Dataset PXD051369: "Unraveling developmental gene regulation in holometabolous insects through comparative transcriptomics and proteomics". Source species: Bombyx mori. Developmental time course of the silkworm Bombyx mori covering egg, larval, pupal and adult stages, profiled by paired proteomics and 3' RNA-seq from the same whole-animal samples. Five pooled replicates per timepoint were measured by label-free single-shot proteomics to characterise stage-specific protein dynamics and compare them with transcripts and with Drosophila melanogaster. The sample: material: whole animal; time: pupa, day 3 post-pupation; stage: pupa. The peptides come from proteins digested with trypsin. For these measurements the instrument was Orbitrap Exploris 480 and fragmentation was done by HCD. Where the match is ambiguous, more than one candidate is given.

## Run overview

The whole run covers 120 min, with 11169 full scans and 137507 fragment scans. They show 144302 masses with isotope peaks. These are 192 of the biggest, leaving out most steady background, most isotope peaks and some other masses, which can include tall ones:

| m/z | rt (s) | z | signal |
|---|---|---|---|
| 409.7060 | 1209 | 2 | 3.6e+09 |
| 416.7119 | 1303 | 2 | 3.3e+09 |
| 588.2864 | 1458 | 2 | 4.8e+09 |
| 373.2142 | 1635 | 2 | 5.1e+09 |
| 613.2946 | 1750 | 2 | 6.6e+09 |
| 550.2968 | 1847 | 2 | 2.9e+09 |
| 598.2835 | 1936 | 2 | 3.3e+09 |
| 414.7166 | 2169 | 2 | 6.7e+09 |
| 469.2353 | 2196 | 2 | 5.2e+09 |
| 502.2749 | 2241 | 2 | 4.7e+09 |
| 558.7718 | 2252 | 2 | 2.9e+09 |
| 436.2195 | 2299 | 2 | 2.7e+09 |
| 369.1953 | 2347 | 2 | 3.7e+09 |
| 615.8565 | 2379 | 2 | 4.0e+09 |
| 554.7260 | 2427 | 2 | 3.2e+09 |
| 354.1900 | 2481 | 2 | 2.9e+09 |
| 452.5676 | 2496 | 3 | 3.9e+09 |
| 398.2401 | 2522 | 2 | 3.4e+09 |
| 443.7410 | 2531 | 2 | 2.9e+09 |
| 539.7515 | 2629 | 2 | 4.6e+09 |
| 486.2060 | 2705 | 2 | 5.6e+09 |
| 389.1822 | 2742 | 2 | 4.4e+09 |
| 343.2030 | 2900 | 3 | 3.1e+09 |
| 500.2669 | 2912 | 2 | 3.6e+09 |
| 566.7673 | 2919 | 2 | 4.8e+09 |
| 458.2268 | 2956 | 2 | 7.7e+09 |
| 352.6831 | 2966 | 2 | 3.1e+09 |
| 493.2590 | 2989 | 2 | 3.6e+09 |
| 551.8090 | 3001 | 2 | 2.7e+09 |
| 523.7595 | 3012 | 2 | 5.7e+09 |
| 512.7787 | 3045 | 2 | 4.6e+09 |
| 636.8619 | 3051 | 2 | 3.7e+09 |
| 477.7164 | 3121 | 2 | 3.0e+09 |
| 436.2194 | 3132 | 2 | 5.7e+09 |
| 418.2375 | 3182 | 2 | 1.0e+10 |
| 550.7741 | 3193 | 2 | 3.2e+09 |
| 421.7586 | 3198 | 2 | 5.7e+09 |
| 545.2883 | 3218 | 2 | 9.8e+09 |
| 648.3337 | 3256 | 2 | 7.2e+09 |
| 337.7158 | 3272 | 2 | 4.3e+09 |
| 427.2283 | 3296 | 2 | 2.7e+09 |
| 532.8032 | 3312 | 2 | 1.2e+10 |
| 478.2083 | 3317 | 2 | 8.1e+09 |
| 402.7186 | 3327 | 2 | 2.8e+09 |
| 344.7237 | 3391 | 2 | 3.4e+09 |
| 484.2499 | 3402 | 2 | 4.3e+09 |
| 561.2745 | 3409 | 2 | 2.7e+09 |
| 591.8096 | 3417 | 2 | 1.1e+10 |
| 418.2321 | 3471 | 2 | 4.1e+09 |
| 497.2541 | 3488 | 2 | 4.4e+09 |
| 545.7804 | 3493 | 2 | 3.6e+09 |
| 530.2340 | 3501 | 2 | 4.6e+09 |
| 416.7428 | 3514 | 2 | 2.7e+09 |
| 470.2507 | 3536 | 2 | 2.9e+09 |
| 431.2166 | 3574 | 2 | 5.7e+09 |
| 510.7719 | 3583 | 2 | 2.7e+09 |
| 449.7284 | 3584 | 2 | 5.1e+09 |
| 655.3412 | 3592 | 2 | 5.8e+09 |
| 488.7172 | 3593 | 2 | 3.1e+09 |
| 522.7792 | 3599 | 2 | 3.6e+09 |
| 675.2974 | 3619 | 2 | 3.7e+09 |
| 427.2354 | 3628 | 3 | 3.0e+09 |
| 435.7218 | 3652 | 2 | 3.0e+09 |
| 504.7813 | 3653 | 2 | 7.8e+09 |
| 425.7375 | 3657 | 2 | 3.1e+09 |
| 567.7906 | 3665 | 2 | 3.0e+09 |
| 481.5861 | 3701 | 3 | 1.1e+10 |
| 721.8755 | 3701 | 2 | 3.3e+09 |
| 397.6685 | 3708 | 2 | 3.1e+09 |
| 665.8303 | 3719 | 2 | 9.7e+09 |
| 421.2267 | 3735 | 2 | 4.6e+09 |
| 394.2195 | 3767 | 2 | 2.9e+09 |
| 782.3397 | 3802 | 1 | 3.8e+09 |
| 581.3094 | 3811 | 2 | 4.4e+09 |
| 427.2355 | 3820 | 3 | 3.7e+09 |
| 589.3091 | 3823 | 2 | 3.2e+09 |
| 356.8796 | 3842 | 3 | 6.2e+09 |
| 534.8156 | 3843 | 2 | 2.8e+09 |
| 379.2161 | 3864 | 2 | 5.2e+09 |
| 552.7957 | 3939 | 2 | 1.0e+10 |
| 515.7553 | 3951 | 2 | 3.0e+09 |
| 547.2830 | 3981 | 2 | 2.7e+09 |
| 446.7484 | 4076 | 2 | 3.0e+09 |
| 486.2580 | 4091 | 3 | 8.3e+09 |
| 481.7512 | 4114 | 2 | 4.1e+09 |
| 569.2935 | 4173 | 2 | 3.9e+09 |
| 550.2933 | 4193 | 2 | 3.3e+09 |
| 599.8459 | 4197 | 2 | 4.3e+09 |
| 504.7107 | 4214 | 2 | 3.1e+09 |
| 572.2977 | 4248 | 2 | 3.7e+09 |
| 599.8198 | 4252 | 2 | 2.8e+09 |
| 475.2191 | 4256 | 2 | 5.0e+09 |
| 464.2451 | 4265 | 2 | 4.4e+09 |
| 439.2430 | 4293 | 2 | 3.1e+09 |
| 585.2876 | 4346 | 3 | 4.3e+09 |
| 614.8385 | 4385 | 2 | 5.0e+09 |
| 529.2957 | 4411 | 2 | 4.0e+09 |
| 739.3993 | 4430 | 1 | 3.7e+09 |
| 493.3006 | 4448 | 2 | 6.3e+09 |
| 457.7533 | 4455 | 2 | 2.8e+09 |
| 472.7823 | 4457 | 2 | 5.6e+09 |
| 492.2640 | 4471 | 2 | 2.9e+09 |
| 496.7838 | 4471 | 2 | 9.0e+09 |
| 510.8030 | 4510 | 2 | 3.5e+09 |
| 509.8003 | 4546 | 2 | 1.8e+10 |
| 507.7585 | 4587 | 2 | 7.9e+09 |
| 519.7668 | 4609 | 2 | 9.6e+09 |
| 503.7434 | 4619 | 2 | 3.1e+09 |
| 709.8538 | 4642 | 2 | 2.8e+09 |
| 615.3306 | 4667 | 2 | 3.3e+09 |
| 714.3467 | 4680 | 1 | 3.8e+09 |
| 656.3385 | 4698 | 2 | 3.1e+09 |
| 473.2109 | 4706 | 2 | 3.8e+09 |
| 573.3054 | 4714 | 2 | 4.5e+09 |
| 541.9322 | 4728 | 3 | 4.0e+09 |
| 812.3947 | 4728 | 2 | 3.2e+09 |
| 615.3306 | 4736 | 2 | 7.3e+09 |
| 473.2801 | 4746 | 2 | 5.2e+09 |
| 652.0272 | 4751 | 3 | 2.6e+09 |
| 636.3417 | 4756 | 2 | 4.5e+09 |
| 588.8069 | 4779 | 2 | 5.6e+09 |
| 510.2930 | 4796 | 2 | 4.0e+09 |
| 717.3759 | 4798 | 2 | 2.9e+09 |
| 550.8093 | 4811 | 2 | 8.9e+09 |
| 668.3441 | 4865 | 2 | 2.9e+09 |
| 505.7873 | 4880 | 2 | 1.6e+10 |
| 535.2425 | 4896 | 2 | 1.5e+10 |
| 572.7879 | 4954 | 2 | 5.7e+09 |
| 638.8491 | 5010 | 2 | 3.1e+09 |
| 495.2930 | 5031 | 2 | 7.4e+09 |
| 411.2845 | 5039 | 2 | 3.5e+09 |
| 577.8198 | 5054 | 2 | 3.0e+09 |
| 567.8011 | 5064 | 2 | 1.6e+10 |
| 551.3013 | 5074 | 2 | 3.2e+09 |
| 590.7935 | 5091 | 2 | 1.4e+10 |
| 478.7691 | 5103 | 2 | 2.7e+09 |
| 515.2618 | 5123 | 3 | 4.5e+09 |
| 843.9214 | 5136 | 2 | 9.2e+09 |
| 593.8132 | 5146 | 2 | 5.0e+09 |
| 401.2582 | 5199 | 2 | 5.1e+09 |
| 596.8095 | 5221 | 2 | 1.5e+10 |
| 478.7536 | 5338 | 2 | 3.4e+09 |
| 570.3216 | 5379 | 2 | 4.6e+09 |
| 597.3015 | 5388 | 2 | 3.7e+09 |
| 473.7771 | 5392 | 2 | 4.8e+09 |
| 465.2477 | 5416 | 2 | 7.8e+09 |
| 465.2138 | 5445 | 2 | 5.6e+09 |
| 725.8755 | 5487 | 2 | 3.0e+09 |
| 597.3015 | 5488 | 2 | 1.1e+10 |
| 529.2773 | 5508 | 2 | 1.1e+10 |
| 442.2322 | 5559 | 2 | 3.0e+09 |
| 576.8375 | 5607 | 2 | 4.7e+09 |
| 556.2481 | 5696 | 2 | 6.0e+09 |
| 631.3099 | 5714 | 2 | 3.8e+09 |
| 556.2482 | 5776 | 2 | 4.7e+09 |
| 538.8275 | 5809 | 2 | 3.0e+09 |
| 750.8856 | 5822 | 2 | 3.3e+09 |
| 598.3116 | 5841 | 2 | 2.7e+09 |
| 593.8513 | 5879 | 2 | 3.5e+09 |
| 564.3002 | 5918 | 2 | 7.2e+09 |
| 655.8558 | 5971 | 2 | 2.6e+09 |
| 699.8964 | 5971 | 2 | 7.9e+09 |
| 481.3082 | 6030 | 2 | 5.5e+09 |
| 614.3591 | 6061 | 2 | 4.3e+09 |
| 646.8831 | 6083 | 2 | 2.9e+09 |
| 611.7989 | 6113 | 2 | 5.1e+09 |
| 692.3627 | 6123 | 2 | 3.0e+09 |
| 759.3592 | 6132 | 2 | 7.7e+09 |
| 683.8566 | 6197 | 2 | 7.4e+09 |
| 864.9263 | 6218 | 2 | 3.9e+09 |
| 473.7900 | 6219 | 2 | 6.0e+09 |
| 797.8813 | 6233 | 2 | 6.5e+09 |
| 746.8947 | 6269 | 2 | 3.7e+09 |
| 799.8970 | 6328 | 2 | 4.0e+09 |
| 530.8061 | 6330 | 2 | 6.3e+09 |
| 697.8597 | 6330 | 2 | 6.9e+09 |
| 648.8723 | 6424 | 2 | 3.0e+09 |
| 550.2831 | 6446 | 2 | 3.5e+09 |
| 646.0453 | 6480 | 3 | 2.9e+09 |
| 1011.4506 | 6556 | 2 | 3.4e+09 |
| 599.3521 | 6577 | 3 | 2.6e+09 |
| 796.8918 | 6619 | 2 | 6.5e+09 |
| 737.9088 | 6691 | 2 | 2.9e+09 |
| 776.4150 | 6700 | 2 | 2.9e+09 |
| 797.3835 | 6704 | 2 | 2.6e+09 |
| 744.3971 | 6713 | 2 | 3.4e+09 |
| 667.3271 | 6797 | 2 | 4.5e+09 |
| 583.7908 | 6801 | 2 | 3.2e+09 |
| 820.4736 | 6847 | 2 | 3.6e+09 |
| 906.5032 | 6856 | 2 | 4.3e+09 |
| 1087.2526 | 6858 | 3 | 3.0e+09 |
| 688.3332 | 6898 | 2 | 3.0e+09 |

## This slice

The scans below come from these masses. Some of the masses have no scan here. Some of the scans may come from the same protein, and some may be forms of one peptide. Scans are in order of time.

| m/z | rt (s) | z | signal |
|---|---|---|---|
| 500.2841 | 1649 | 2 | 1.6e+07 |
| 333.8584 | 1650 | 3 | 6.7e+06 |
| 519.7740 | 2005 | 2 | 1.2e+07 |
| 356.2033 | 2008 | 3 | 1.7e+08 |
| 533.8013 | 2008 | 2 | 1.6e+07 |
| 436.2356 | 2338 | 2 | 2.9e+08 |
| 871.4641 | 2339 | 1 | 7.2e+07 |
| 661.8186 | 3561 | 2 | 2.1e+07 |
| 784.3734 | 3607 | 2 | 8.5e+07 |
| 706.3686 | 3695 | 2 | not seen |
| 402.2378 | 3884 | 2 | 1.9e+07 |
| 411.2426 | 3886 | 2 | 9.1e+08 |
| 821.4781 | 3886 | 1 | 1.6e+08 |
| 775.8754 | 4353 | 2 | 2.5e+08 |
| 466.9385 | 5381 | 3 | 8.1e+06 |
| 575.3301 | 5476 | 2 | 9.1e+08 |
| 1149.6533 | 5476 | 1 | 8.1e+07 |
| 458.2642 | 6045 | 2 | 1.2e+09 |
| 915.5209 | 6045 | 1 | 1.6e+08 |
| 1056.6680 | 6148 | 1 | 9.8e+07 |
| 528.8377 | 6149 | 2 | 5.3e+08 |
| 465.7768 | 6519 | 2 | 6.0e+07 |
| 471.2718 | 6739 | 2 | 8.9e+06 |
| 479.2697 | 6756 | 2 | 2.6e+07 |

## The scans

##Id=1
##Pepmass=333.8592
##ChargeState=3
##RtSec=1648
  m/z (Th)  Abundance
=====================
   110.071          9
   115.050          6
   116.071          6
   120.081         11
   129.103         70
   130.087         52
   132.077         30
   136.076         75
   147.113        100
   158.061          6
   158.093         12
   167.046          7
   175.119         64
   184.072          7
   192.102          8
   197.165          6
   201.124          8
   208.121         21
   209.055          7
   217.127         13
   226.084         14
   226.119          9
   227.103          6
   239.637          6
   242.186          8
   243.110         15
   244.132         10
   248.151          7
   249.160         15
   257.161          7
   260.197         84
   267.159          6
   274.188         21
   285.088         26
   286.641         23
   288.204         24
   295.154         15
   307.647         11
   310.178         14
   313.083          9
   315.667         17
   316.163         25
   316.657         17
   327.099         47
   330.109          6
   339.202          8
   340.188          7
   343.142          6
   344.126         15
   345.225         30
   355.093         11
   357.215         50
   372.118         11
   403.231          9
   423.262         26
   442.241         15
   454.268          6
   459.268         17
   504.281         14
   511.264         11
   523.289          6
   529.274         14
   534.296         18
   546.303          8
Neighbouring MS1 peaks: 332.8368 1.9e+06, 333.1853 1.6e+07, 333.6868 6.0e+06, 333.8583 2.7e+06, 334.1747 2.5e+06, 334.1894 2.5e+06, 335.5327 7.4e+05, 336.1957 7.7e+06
Proposed peptides:
  KDLPSNAVR	near certain
What each peak is: {"175.12": "y1", "274.19": "y2", "345.23": "y3", "459.27": "y4", "546.30": "y5", "244.13": "b2", "357.22": "b3", "454.27": "b4", "158.09": "y1-NH3", "257.16": "y2-NH3", "442.24": "y4-NH3", "529.27": "y5-NH3", "226.12": "b2-H2O", "227.10": "b2-NH3", "339.20": "b3-H2O", "340.19": "b3-NH3", "523.29": "b5-H2O"}

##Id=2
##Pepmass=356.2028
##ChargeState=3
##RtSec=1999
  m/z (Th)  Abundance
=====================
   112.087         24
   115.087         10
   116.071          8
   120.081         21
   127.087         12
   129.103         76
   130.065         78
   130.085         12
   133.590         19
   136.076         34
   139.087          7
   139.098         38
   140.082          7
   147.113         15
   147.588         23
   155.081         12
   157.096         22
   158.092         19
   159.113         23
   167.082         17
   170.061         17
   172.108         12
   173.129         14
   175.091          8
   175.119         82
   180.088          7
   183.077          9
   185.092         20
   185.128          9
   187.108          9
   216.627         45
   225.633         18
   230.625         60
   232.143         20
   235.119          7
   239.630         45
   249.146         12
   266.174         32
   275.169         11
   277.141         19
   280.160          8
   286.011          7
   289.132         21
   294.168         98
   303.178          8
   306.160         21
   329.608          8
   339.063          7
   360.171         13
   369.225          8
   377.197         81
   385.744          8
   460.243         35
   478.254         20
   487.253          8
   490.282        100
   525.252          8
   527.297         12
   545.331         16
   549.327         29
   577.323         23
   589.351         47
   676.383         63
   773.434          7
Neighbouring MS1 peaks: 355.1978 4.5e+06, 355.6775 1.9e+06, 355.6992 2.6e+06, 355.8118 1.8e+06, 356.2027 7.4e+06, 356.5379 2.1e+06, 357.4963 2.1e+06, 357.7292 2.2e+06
Proposed peptides:
  RHPSVLAMR	near certain
What each peak is: {"175.12": "y1", "306.16": "y2", "377.20": "y3", "490.28": "y4", "589.35": "y5", "676.38": "y6", "773.43": "y7", "294.17": "b2", "147.59": "b2++", "478.25": "b4", "239.63": "b4++", "577.32": "b5", "158.09": "y1-NH3", "289.13": "y2-NH3", "360.17": "y3-NH3", "277.14": "b2-NH3", "187.11": "b3-H2O++", "460.24": "b4-H2O", "230.63": "b4-H2O++", "280.16": "b5-H2O++", "266.17": "a2", "549.33": "a5", "157.10": "internal-PS-CO", "167.08": "internal-PS-H2O", "185.09": "internal-PS", "185.13": "internal-LA", "235.12": "internal-HP", "112.09": "imm. R-NH3"}

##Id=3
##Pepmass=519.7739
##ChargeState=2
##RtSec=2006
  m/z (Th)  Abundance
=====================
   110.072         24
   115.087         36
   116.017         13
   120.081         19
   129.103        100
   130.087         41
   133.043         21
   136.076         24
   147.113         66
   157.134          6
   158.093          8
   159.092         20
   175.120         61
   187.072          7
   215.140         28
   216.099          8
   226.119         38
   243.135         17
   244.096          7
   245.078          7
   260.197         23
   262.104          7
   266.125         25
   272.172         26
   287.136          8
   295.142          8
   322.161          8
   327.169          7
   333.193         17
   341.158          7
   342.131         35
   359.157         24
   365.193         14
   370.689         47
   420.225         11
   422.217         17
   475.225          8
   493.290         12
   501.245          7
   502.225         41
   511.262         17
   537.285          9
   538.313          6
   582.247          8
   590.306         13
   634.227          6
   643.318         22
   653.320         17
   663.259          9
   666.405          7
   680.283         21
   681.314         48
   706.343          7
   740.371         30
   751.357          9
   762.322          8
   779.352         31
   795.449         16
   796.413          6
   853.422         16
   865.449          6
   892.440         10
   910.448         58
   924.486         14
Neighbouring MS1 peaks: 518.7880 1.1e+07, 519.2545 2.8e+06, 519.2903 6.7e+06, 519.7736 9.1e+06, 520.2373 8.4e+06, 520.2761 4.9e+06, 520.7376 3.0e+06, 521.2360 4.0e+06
Proposed peptides:
  KGGNYC(+57.02)VLK	near certain
What each peak is: {"147.11": "y1", "260.20": "y2", "853.42": "y7", "910.45": "y8", "680.28": "b6", "779.35": "b7", "892.44": "b8", "129.10": "y1-H2O", "130.09": "y1-NH3", "226.12": "b3-NH3", "663.26": "b6-NH3", "762.32": "b7-NH3", "751.36": "a7", "511.26": "precursor-NH3++", "133.04": "imm. C(cam)", "136.08": "imm. Y"}

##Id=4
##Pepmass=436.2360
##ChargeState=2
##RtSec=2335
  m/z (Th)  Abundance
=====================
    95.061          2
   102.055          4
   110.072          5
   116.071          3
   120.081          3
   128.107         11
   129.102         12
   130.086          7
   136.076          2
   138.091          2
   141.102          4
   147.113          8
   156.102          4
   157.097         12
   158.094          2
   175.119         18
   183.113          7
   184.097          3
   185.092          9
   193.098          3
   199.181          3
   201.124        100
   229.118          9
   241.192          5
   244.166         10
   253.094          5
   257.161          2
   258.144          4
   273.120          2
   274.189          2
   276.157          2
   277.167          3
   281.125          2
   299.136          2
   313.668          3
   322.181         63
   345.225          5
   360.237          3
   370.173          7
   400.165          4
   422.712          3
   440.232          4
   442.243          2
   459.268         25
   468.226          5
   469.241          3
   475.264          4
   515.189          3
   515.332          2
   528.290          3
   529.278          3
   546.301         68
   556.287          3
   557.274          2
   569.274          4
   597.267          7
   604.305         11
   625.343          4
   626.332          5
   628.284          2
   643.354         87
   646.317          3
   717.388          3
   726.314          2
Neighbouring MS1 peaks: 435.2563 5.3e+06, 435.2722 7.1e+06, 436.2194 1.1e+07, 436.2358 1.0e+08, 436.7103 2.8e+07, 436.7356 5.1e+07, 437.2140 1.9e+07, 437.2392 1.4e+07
Compared with scan 1, this peptide measures about 128.10 Da lighter. Shared peaks include scan 1's y1, y2, y3, y4 and y5. Moved by the same mass: that scan's b3 to 229.12 (b2 here).
Proposed peptides:
  DLPSNAVR	near certain
What each peak is: {"175.12": "y1", "274.19": "y2", "345.23": "y3", "459.27": "y4", "546.30": "y5", "643.35": "y6", "322.18": "y6++", "229.12": "b2", "158.09": "y1-NH3", "257.16": "y2-NH3", "442.24": "y4-NH3", "528.29": "y5-H2O", "529.28": "y5-NH3", "625.34": "y6-H2O", "626.33": "y6-NH3", "313.67": "y6-NH3++", "201.12": "a2", "157.10": "internal-PS-CO", "185.09": "internal-PS", "273.12": "internal-SNA", "281.13": "internal-PSN-H2O", "299.14": "internal-PSN", "370.17": "internal-PSNA", "469.24": "internal-PSNAV"}

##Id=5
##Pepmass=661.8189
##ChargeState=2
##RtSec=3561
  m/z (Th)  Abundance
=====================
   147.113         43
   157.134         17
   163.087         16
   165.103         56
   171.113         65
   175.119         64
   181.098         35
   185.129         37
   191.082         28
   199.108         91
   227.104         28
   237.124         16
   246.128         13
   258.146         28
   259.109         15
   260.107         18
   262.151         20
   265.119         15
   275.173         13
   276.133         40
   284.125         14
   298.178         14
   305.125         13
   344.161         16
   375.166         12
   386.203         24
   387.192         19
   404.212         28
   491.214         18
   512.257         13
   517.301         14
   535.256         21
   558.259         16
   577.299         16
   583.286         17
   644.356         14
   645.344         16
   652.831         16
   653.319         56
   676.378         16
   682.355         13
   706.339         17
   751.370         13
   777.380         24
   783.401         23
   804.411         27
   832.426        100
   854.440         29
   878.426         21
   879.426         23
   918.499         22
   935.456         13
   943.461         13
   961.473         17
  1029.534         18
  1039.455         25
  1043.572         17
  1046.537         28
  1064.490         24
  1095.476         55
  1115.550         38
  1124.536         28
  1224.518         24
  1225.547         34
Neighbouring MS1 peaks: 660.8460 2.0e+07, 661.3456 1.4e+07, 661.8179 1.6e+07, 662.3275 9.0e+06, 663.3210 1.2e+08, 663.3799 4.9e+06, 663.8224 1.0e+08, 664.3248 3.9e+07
Proposed peptides:
  PTYEPSLMEQK	near certain
What each peak is: {"147.11": "y1", "275.17": "y2", "404.21": "y3", "535.26": "y4", "832.43": "y7", "961.47": "y8", "1124.54": "y9", "199.11": "b2", "491.21": "b4", "258.15": "y2-NH3", "386.20": "y3-H2O", "387.19": "y3-NH3", "943.46": "y8-H2O", "181.10": "b2-H2O", "344.16": "b3-H2O", "171.11": "a2", "298.18": "internal-PSL", "558.26": "internal-PSLME"}

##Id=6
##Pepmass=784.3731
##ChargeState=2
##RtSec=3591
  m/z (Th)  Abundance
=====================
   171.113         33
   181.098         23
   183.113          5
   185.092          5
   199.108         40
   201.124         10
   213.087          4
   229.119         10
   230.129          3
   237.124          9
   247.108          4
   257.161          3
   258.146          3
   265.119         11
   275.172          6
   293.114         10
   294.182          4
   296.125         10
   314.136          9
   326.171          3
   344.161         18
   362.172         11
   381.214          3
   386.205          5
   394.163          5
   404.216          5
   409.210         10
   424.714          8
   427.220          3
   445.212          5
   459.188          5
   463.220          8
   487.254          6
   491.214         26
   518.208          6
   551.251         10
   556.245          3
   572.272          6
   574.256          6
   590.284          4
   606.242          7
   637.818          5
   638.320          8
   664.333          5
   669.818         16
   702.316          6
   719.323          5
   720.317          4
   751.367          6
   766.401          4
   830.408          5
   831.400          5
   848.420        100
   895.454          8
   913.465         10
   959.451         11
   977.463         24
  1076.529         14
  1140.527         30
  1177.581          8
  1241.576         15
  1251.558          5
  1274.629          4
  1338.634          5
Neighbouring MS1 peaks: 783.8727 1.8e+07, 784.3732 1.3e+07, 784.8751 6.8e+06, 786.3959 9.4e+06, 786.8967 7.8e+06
Proposed peptides:
  IDPTYEPSLM(+15.99)EQK picked at isotope +1	near certain
What each peak is: {"275.17": "y2", "404.22": "y3", "551.25": "y4", "664.33": "y5", "751.37": "y6", "848.42": "y7", "424.71": "y7++", "977.46": "y8", "1140.53": "y9", "1241.58": "y10", "1338.63": "y11", "669.82": "y11++", "229.12": "b2", "326.17": "b3", "427.22": "b4", "590.28": "b5", "719.32": "b6", "257.16": "y2-H2O", "258.15": "y2-NH3", "386.21": "y3-H2O", "487.25": "y4-CH4SO", "830.41": "y7-H2O", "831.40": "y7-NH3", "913.47": "y8-CH4SO", "959.45": "y8-H2O", "1076.53": "y9-CH4SO", "1177.58": "y10-CH4SO", "1274.63": "y11-CH4SO", "637.82": "y11-CH4SO++", "409.21": "b4-H2O", "572.27": "b5-H2O", "201.12": "a2", "171.11": "internal-PT-CO", "181.10": "internal-PT-H2O", "185.09": "internal-PS", "199.11": "internal-PT", "213.09": "internal-DP", "237.12": "internal-TY-CO", "247.11": "internal-TY-H2O", "265.12": "internal-TY", "293.11": "internal-YE", "296.13": "internal-DPT-H2O", "314.14": "internal-DPT", "344.16": "internal-PTY-H2O", "362.17": "internal-PTY", "394.16": "internal-TYE", "445.21": "internal-PSLM(+15.99)", "491.21": "internal-PTYE", "574.26": "internal-PSLM(+15.99)E", "702.32": "internal-PSLM(+15.99)EQ", "638.32": "y11-CH4SO++ isotope"}

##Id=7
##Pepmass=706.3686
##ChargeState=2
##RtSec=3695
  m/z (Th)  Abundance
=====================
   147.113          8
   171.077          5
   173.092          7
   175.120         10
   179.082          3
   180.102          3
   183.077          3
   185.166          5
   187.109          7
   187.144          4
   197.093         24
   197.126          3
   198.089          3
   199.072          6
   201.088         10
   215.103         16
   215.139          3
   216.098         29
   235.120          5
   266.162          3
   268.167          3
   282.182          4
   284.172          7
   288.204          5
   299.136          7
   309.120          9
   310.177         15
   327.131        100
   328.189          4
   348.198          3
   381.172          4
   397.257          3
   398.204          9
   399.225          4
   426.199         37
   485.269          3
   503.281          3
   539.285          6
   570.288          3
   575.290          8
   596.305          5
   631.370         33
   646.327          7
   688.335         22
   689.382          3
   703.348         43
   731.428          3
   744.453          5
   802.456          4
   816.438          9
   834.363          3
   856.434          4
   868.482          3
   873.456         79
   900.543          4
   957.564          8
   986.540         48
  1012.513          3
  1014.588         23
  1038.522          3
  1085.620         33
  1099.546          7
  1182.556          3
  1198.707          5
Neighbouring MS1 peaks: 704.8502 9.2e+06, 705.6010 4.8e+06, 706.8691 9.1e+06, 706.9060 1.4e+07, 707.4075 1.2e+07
Proposed peptides:
  (+26.02)-DGQVIGIGAGQQSR	very likely
What each peak is: {"175.12": "y1", "575.29": "y5", "646.33": "y6", "703.35": "y7", "816.44": "y8", "873.46": "y9", "986.54": "y10", "199.07": "b2", "327.13": "b3", "426.20": "b4", "539.29": "b5", "596.31": "b6", "856.43": "y9-NH3", "309.12": "b3-H2O", "171.08": "a2", "299.14": "a3", "398.20": "a4", "198.09": "internal-QS-H2O", "216.10": "internal-QS"}

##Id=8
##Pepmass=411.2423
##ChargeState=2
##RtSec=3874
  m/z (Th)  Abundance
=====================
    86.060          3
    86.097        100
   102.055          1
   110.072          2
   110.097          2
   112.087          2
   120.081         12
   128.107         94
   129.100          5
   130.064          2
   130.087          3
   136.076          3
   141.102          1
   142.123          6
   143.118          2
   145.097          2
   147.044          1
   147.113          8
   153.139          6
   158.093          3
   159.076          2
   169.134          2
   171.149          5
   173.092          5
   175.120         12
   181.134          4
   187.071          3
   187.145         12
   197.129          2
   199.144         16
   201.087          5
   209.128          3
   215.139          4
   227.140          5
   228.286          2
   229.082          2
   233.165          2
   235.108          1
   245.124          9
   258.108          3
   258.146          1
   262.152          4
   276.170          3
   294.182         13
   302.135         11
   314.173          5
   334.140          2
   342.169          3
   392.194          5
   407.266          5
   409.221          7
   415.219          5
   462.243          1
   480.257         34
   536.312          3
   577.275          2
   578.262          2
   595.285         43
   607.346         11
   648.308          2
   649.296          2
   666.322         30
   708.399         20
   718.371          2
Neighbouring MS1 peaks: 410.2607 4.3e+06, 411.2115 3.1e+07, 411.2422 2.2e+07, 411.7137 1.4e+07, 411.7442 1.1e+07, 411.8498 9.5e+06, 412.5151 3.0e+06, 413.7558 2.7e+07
Proposed peptides:
  ITAELFK	near certain
What each peak is: {"147.11": "y1", "294.18": "y2", "407.27": "y3", "536.31": "y4", "607.35": "y5", "708.40": "y6", "215.14": "b2", "415.22": "b4", "130.09": "y1-NH3", "276.17": "y2-H2O", "197.13": "b2-H2O", "187.15": "a2", "302.14": "internal-TAE", "314.17": "internal-AEL", "86.10": "imm. L/I", "102.06": "imm. E", "120.08": "imm. F"}

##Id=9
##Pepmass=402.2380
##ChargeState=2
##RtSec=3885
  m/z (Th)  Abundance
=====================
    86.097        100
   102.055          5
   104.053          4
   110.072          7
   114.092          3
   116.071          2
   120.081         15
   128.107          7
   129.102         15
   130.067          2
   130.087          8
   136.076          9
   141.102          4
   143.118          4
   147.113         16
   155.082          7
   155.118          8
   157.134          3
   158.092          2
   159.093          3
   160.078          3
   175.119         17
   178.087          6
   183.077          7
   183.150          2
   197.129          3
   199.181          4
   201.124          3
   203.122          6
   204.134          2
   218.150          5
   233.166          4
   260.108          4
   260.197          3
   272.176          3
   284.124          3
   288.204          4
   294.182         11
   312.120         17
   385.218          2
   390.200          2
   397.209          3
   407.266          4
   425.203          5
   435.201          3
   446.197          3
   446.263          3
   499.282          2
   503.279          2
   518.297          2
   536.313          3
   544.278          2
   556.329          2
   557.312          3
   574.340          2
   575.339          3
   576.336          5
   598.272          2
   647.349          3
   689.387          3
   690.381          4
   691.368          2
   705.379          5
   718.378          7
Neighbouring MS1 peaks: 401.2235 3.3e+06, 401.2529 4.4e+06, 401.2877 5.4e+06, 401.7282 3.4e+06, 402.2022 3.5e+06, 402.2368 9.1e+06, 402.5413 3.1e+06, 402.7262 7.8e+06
Against scan 8, this peptide measures about 18.01 Da lighter. The peaks in common include scan 8's y1, y2, y3 and y4. Moved by the same mass: scan 8's b2 to 197.13, b4 to 397.21, y6 to 690.38.
Proposed peptides:
  IT(-18.01)AELFK	likely
  ITAE(-18.01)LFK	long shot
Positional isomers that this scan does not fully resolve.
What each peak is for the leading candidate: {"147.11": "y1", "294.18": "y2", "407.27": "y3", "536.31": "y4", "690.38": "y6", "197.13": "b2", "397.21": "b4", "129.10": "y1-H2O", "130.09": "y1-NH3", "518.30": "y4-H2O", "155.08": "internal-T(-18.01)A", "284.12": "internal-T(-18.01)AE", "390.20": "internal-ELF", "86.10": "imm. L/I", "102.06": "imm. E", "120.08": "imm. F"}

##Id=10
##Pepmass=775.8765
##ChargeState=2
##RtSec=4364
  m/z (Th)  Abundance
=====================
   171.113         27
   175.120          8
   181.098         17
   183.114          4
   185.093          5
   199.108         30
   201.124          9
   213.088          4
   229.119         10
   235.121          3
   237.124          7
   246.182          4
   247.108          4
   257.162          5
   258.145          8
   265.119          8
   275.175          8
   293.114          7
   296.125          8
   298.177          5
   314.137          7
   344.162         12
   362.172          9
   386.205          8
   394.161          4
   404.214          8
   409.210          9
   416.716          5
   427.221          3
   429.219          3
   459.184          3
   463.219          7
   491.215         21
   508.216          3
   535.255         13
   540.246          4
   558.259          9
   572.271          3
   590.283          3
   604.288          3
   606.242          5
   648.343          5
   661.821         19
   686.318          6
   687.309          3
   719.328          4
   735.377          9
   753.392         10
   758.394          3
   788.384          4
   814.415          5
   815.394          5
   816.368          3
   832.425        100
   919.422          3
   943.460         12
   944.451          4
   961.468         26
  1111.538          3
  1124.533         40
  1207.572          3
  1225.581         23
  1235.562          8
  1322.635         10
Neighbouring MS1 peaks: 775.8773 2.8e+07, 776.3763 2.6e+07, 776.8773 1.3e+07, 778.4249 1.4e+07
Relative to scan 5, the neutral mass is about 228.12 Da heavier. Shared peaks include that scan's y2, y3, y4, y7, y8 and y9. Moved by the same mass: that scan's b2 to 427.22 (b4 here), b4 to 719.33 (b6 here).
Proposed peptides:
  IDPTYEPSLMEQK	near certain
What each peak is: {"275.18": "y2", "404.21": "y3", "535.26": "y4", "648.34": "y5", "735.38": "y6", "832.43": "y7", "416.72": "y7++", "961.47": "y8", "1124.53": "y9", "1225.58": "y10", "1322.64": "y11", "661.82": "y11++", "229.12": "b2", "427.22": "b4", "590.28": "b5", "719.33": "b6", "257.16": "y2-H2O", "258.15": "y2-NH3", "386.21": "y3-H2O", "814.42": "y7-H2O", "815.39": "y7-NH3", "943.46": "y8-H2O", "944.45": "y8-NH3", "1207.57": "y10-H2O", "604.29": "y10-H2O++", "409.21": "b4-H2O", "572.27": "b5-H2O", "201.12": "a2", "298.18": "a3", "171.11": "internal-PT-CO", "181.10": "internal-PT-H2O", "185.09": "internal-PS", "199.11": "internal-PT", "213.09": "internal-DP", "237.12": "internal-TY-CO", "247.11": "internal-TY-H2O", "265.12": "internal-TY", "293.11": "internal-YE", "296.13": "internal-DPT-H2O", "314.14": "internal-DPT", "344.16": "internal-PTY-H2O", "362.17": "internal-PTY", "394.16": "internal-TYE", "429.22": "internal-PSLM", "491.22": "internal-PTYE", "558.26": "internal-PSLME", "686.32": "internal-PSLMEQ"}

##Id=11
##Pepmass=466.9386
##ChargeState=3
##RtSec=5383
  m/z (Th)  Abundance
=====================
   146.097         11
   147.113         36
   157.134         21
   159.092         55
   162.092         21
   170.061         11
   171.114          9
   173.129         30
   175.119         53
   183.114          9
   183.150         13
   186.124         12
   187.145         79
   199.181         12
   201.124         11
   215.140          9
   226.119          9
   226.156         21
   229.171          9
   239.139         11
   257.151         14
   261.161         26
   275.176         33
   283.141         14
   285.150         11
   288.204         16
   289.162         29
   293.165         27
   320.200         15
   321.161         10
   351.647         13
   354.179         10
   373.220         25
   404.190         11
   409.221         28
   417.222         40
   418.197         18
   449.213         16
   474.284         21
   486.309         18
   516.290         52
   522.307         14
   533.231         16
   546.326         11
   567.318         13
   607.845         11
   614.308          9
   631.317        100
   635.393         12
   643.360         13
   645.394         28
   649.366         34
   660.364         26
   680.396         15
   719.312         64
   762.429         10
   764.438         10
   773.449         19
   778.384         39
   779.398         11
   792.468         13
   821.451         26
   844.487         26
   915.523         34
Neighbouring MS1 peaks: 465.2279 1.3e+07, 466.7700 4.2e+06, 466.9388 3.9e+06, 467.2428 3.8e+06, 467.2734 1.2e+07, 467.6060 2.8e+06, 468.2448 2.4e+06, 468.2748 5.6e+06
Proposed peptides:
  LAGGK(+57.02)AALWWLR	toss-up
  (+57.02)-LAGGKAALWWLR	long shot
Positional isomers that this scan does not fully resolve.
What each peak is for the leading candidate: {"175.12": "y1", "288.20": "y2", "474.28": "y3", "660.36": "y4", "773.45": "y5", "844.49": "y6", "915.52": "y7", "607.85": "y10++", "643.36": "y11++", "157.13": "a2", "159.09": "imm. W"}

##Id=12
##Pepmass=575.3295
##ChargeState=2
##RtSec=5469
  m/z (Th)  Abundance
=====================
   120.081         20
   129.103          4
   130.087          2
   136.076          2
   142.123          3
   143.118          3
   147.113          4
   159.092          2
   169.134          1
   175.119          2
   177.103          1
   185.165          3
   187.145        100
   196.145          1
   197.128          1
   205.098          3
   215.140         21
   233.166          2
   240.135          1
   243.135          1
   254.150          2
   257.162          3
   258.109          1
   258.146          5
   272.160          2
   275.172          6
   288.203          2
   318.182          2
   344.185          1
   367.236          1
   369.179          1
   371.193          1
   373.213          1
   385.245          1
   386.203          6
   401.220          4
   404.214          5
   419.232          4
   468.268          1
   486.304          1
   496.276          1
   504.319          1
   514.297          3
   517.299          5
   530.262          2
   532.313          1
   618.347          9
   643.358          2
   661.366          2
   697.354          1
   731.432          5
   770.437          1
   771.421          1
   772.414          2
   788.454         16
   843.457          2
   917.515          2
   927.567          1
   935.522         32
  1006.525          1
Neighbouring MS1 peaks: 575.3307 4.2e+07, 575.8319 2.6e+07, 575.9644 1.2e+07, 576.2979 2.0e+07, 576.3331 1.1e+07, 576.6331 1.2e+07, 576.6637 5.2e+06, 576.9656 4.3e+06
Proposed peptides:
  TIFGLTLEQK	near certain
What each peak is: {"147.11": "y1", "275.17": "y2", "404.21": "y3", "517.30": "y4", "618.35": "y5", "731.43": "y6", "788.45": "y7", "935.52": "y8", "468.27": "y8++", "215.14": "b2", "419.23": "b4", "532.31": "b5", "129.10": "y1-H2O", "130.09": "y1-NH3", "257.16": "y2-H2O", "258.15": "y2-NH3", "386.20": "y3-H2O", "770.44": "y7-H2O", "771.42": "y7-NH3", "917.52": "y8-H2O", "197.13": "b2-H2O", "401.22": "b4-H2O", "187.15": "a2", "504.32": "a5", "177.10": "internal-FG-CO", "205.10": "internal-FG", "243.14": "internal-LE", "254.15": "internal-GLT-H2O", "258.11": "internal-EQ", "272.16": "internal-GLT", "318.18": "internal-IFG", "344.19": "internal-TLE", "371.19": "internal-LEQ", "385.25": "internal-GLTL", "120.08": "imm. F"}

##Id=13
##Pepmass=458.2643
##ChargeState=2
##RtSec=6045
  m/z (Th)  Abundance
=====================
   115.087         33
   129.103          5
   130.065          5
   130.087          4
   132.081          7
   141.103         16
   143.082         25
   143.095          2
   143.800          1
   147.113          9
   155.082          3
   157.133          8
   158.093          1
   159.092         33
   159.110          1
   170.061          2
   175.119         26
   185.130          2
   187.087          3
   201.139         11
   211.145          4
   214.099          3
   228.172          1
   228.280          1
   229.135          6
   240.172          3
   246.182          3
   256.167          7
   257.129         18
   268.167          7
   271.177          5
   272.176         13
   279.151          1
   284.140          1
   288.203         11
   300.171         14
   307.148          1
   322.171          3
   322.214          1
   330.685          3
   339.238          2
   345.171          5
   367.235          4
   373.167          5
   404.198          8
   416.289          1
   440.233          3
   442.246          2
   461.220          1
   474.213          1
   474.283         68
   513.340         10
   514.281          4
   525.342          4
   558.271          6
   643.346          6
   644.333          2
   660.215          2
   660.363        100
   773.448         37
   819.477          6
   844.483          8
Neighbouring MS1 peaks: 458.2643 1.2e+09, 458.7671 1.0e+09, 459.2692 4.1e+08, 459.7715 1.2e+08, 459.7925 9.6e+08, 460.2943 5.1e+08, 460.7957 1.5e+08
Proposed peptides:
  AALWWLR	near certain
What each peak is: {"175.12": "y1", "288.20": "y2", "474.28": "y3", "660.36": "y4", "330.69": "y4++", "773.45": "y5", "844.48": "y6", "143.08": "b2", "256.17": "b3", "442.25": "b4", "158.09": "y1-NH3", "271.18": "y2-NH3", "322.17": "y4-NH3++", "115.09": "a2", "228.17": "a3", "157.13": "internal-AL-CO", "185.13": "internal-AL", "272.18": "internal-LW-CO", "300.17": "internal-LW", "345.17": "internal-WW-CO", "373.17": "internal-WW", "159.09": "imm. W"}

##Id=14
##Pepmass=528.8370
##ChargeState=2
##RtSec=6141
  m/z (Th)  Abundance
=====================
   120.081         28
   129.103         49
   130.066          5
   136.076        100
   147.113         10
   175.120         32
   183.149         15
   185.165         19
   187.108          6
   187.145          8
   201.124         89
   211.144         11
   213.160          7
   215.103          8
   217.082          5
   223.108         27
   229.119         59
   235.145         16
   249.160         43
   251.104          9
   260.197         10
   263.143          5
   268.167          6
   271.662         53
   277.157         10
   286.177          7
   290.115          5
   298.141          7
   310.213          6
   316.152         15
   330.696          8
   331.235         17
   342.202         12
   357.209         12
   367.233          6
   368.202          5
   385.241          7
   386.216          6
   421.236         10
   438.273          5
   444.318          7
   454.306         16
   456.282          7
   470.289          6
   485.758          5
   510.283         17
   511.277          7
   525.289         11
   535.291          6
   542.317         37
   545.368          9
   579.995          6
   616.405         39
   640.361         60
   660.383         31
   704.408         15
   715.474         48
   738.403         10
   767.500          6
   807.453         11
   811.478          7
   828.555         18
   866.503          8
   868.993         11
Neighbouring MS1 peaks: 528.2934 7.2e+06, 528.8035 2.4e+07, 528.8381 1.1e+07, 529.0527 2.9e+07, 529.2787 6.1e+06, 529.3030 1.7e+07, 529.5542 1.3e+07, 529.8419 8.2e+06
Proposed peptides:
  DLIVATIALK	near certain
What each peak is: {"147.11": "y1", "260.20": "y2", "331.24": "y3", "444.32": "y4", "545.37": "y5", "616.41": "y6", "715.47": "y7", "828.56": "y8", "229.12": "b2", "342.20": "b3", "129.10": "y1-H2O", "201.12": "a2", "268.17": "internal-ATI-H2O", "286.18": "internal-ATI"}

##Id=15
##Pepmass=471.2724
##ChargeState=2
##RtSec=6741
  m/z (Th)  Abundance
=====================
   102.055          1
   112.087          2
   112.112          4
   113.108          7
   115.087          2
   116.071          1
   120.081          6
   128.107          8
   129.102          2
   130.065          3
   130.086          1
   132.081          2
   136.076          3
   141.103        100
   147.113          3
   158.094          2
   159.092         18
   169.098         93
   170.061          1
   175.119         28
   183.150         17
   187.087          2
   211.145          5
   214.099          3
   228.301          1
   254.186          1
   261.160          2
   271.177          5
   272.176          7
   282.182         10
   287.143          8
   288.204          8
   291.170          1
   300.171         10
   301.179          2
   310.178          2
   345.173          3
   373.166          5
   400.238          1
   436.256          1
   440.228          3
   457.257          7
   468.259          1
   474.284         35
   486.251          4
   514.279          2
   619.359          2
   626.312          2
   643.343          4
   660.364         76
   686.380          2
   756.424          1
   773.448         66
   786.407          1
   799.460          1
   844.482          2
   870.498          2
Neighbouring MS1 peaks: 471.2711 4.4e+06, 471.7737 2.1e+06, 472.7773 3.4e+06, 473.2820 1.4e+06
Against scan 13, the neutral mass is about 26.02 Da heavier. Recurring here: scan 13's y1, y2, y3, y4, y5 and y6. Moved by the same mass: that scan's b2 to 169.10, b3 to 282.18, b4 to 468.26.
Proposed peptides:
  (+26.02)-AALWWLR	very likely
What each peak is: {"175.12": "y1", "288.20": "y2", "474.28": "y3", "660.36": "y4", "773.45": "y5", "844.48": "y6", "169.10": "b2", "282.18": "b3", "468.26": "b4", "158.09": "y1-NH3", "271.18": "y2-NH3", "457.26": "y3-NH3", "643.34": "y4-NH3", "756.42": "y5-NH3", "141.10": "a2", "254.19": "a3", "272.18": "internal-LW-CO", "300.17": "internal-LW", "345.17": "internal-WW-CO", "373.17": "internal-WW", "486.25": "internal-LWW", "112.09": "imm. R-NH3", "159.09": "imm. W"}

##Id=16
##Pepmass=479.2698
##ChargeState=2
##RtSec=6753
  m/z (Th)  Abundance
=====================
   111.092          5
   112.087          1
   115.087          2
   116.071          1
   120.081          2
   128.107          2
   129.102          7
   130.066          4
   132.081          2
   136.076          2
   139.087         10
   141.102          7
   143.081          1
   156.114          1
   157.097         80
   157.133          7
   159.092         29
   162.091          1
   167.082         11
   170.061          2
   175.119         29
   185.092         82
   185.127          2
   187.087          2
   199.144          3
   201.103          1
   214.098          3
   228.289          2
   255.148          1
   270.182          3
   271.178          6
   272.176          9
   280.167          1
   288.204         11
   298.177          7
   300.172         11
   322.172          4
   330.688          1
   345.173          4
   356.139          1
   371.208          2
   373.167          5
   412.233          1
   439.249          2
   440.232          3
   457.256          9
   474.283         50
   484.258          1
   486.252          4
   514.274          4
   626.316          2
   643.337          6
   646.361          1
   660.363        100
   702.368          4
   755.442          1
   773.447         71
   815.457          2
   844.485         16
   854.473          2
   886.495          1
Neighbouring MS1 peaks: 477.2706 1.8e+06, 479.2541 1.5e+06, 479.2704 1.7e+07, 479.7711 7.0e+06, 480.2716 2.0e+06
Relative to scan 13, this peptide measures about 42.01 Da heavier. Shared peaks include scan 13's y1, y2, y3, y4, y4++, y5 and y6. Moved by the same mass: that scan's b2 to 185.09, b3 to 298.18, b4 to 484.26.
Proposed peptides:
  (+42.01)-AALWWLR	likely
What each peak is: {"175.12": "y1", "288.20": "y2", "474.28": "y3", "660.36": "y4", "330.69": "y4++", "773.45": "y5", "844.49": "y6", "185.09": "b2", "298.18": "b3", "484.26": "b4", "271.18": "y2-NH3", "457.26": "y3-NH3", "643.34": "y4-NH3", "322.17": "y4-NH3++", "167.08": "b2-H2O", "280.17": "b3-H2O", "157.10": "a2", "270.18": "a3", "157.13": "internal-AL-CO", "185.13": "internal-AL", "272.18": "internal-LW-CO", "300.17": "internal-LW", "345.17": "internal-WW-CO", "371.21": "internal-ALW", "373.17": "internal-WW", "486.25": "internal-LWW", "112.09": "imm. R-NH3", "159.09": "imm. W"}

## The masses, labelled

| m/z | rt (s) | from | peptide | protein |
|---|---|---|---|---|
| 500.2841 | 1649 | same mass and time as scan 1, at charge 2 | KDLPSNAVR | Bifunctional purine biosynthesis protein ATIC (A0A8R2HNV9) |
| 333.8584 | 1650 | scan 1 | KDLPSNAVR | Bifunctional purine biosynthesis protein ATIC (A0A8R2HNV9) |
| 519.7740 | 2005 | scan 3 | KGGNYC(+57.02)VLK | Bifunctional purine biosynthesis protein ATIC (A0A8R2HNV9) |
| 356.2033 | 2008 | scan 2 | RHPSVLAMR | Bifunctional purine biosynthesis protein ATIC (A0A8R2HNV9) |
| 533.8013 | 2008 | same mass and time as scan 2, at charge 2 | RHPSVLAMR | Bifunctional purine biosynthesis protein ATIC (A0A8R2HNV9) |
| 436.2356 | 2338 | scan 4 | DLPSNAVR | Bifunctional purine biosynthesis protein ATIC (A0A8R2HNV9) |
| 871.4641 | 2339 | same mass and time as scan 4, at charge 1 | DLPSNAVR | Bifunctional purine biosynthesis protein ATIC (A0A8R2HNV9) |
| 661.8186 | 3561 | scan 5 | PTYEPSLMEQK | Bifunctional purine biosynthesis protein ATIC (A0A8R2HNV9) |
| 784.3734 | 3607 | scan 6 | IDPTYEPSLM(+15.99)EQK picked at isotope +1 | Bifunctional purine biosynthesis protein ATIC (A0A8R2HNV9) |
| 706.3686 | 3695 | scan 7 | (+26.02)-DGQVIGIGAGQQSR | Bifunctional purine biosynthesis protein ATIC (A0A8R2HNV9) |
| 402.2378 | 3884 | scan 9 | IT(-18.01)AELFK (site uncertain) | Bifunctional purine biosynthesis protein ATIC (A0A8R2HNV9) |
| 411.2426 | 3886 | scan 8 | ITAELFK | Bifunctional purine biosynthesis protein ATIC (A0A8R2HNV9) |
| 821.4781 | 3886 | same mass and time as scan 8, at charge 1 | ITAELFK | Bifunctional purine biosynthesis protein ATIC (A0A8R2HNV9) |
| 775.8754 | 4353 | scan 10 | IDPTYEPSLMEQK | Bifunctional purine biosynthesis protein ATIC (A0A8R2HNV9) |
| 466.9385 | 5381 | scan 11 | LAGGK(+57.02)AALWWLR (uncertain) | Bifunctional purine biosynthesis protein ATIC (A0A8R2HNV9), if the peptide is right |
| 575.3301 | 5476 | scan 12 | TIFGLTLEQK | Bifunctional purine biosynthesis protein ATIC (A0A8R2HNV9) |
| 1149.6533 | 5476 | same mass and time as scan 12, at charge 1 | TIFGLTLEQK | Bifunctional purine biosynthesis protein ATIC (A0A8R2HNV9) |
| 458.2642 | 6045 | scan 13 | AALWWLR | Bifunctional purine biosynthesis protein ATIC (A0A8R2HNV9) |
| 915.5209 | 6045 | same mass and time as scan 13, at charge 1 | AALWWLR | Bifunctional purine biosynthesis protein ATIC (A0A8R2HNV9) |
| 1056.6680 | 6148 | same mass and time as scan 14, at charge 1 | DLIVATIALK | Bifunctional purine biosynthesis protein ATIC (A0A8R2HNV9) |
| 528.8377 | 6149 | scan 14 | DLIVATIALK | Bifunctional purine biosynthesis protein ATIC (A0A8R2HNV9) |
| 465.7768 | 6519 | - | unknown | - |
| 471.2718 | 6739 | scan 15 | (+26.02)-AALWWLR | Bifunctional purine biosynthesis protein ATIC (A0A8R2HNV9) |
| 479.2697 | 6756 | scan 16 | (+42.01)-AALWWLR (uncertain) | Bifunctional purine biosynthesis protein ATIC (A0A8R2HNV9), if the peptide is right |

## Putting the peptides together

- Scans 1, 2, 3, 4, 5, 6, 7, 8, 9, 10, 12, 13, 14 and 15: 11 peptides of Bifunctional purine biosynthesis protein ATIC (A0A8R2HNV9). These scans cover residues 356-387, 393-399, 406-424, 436-449 and 460-475 of its 591 residues. Scans 11 and 16 may belong here too.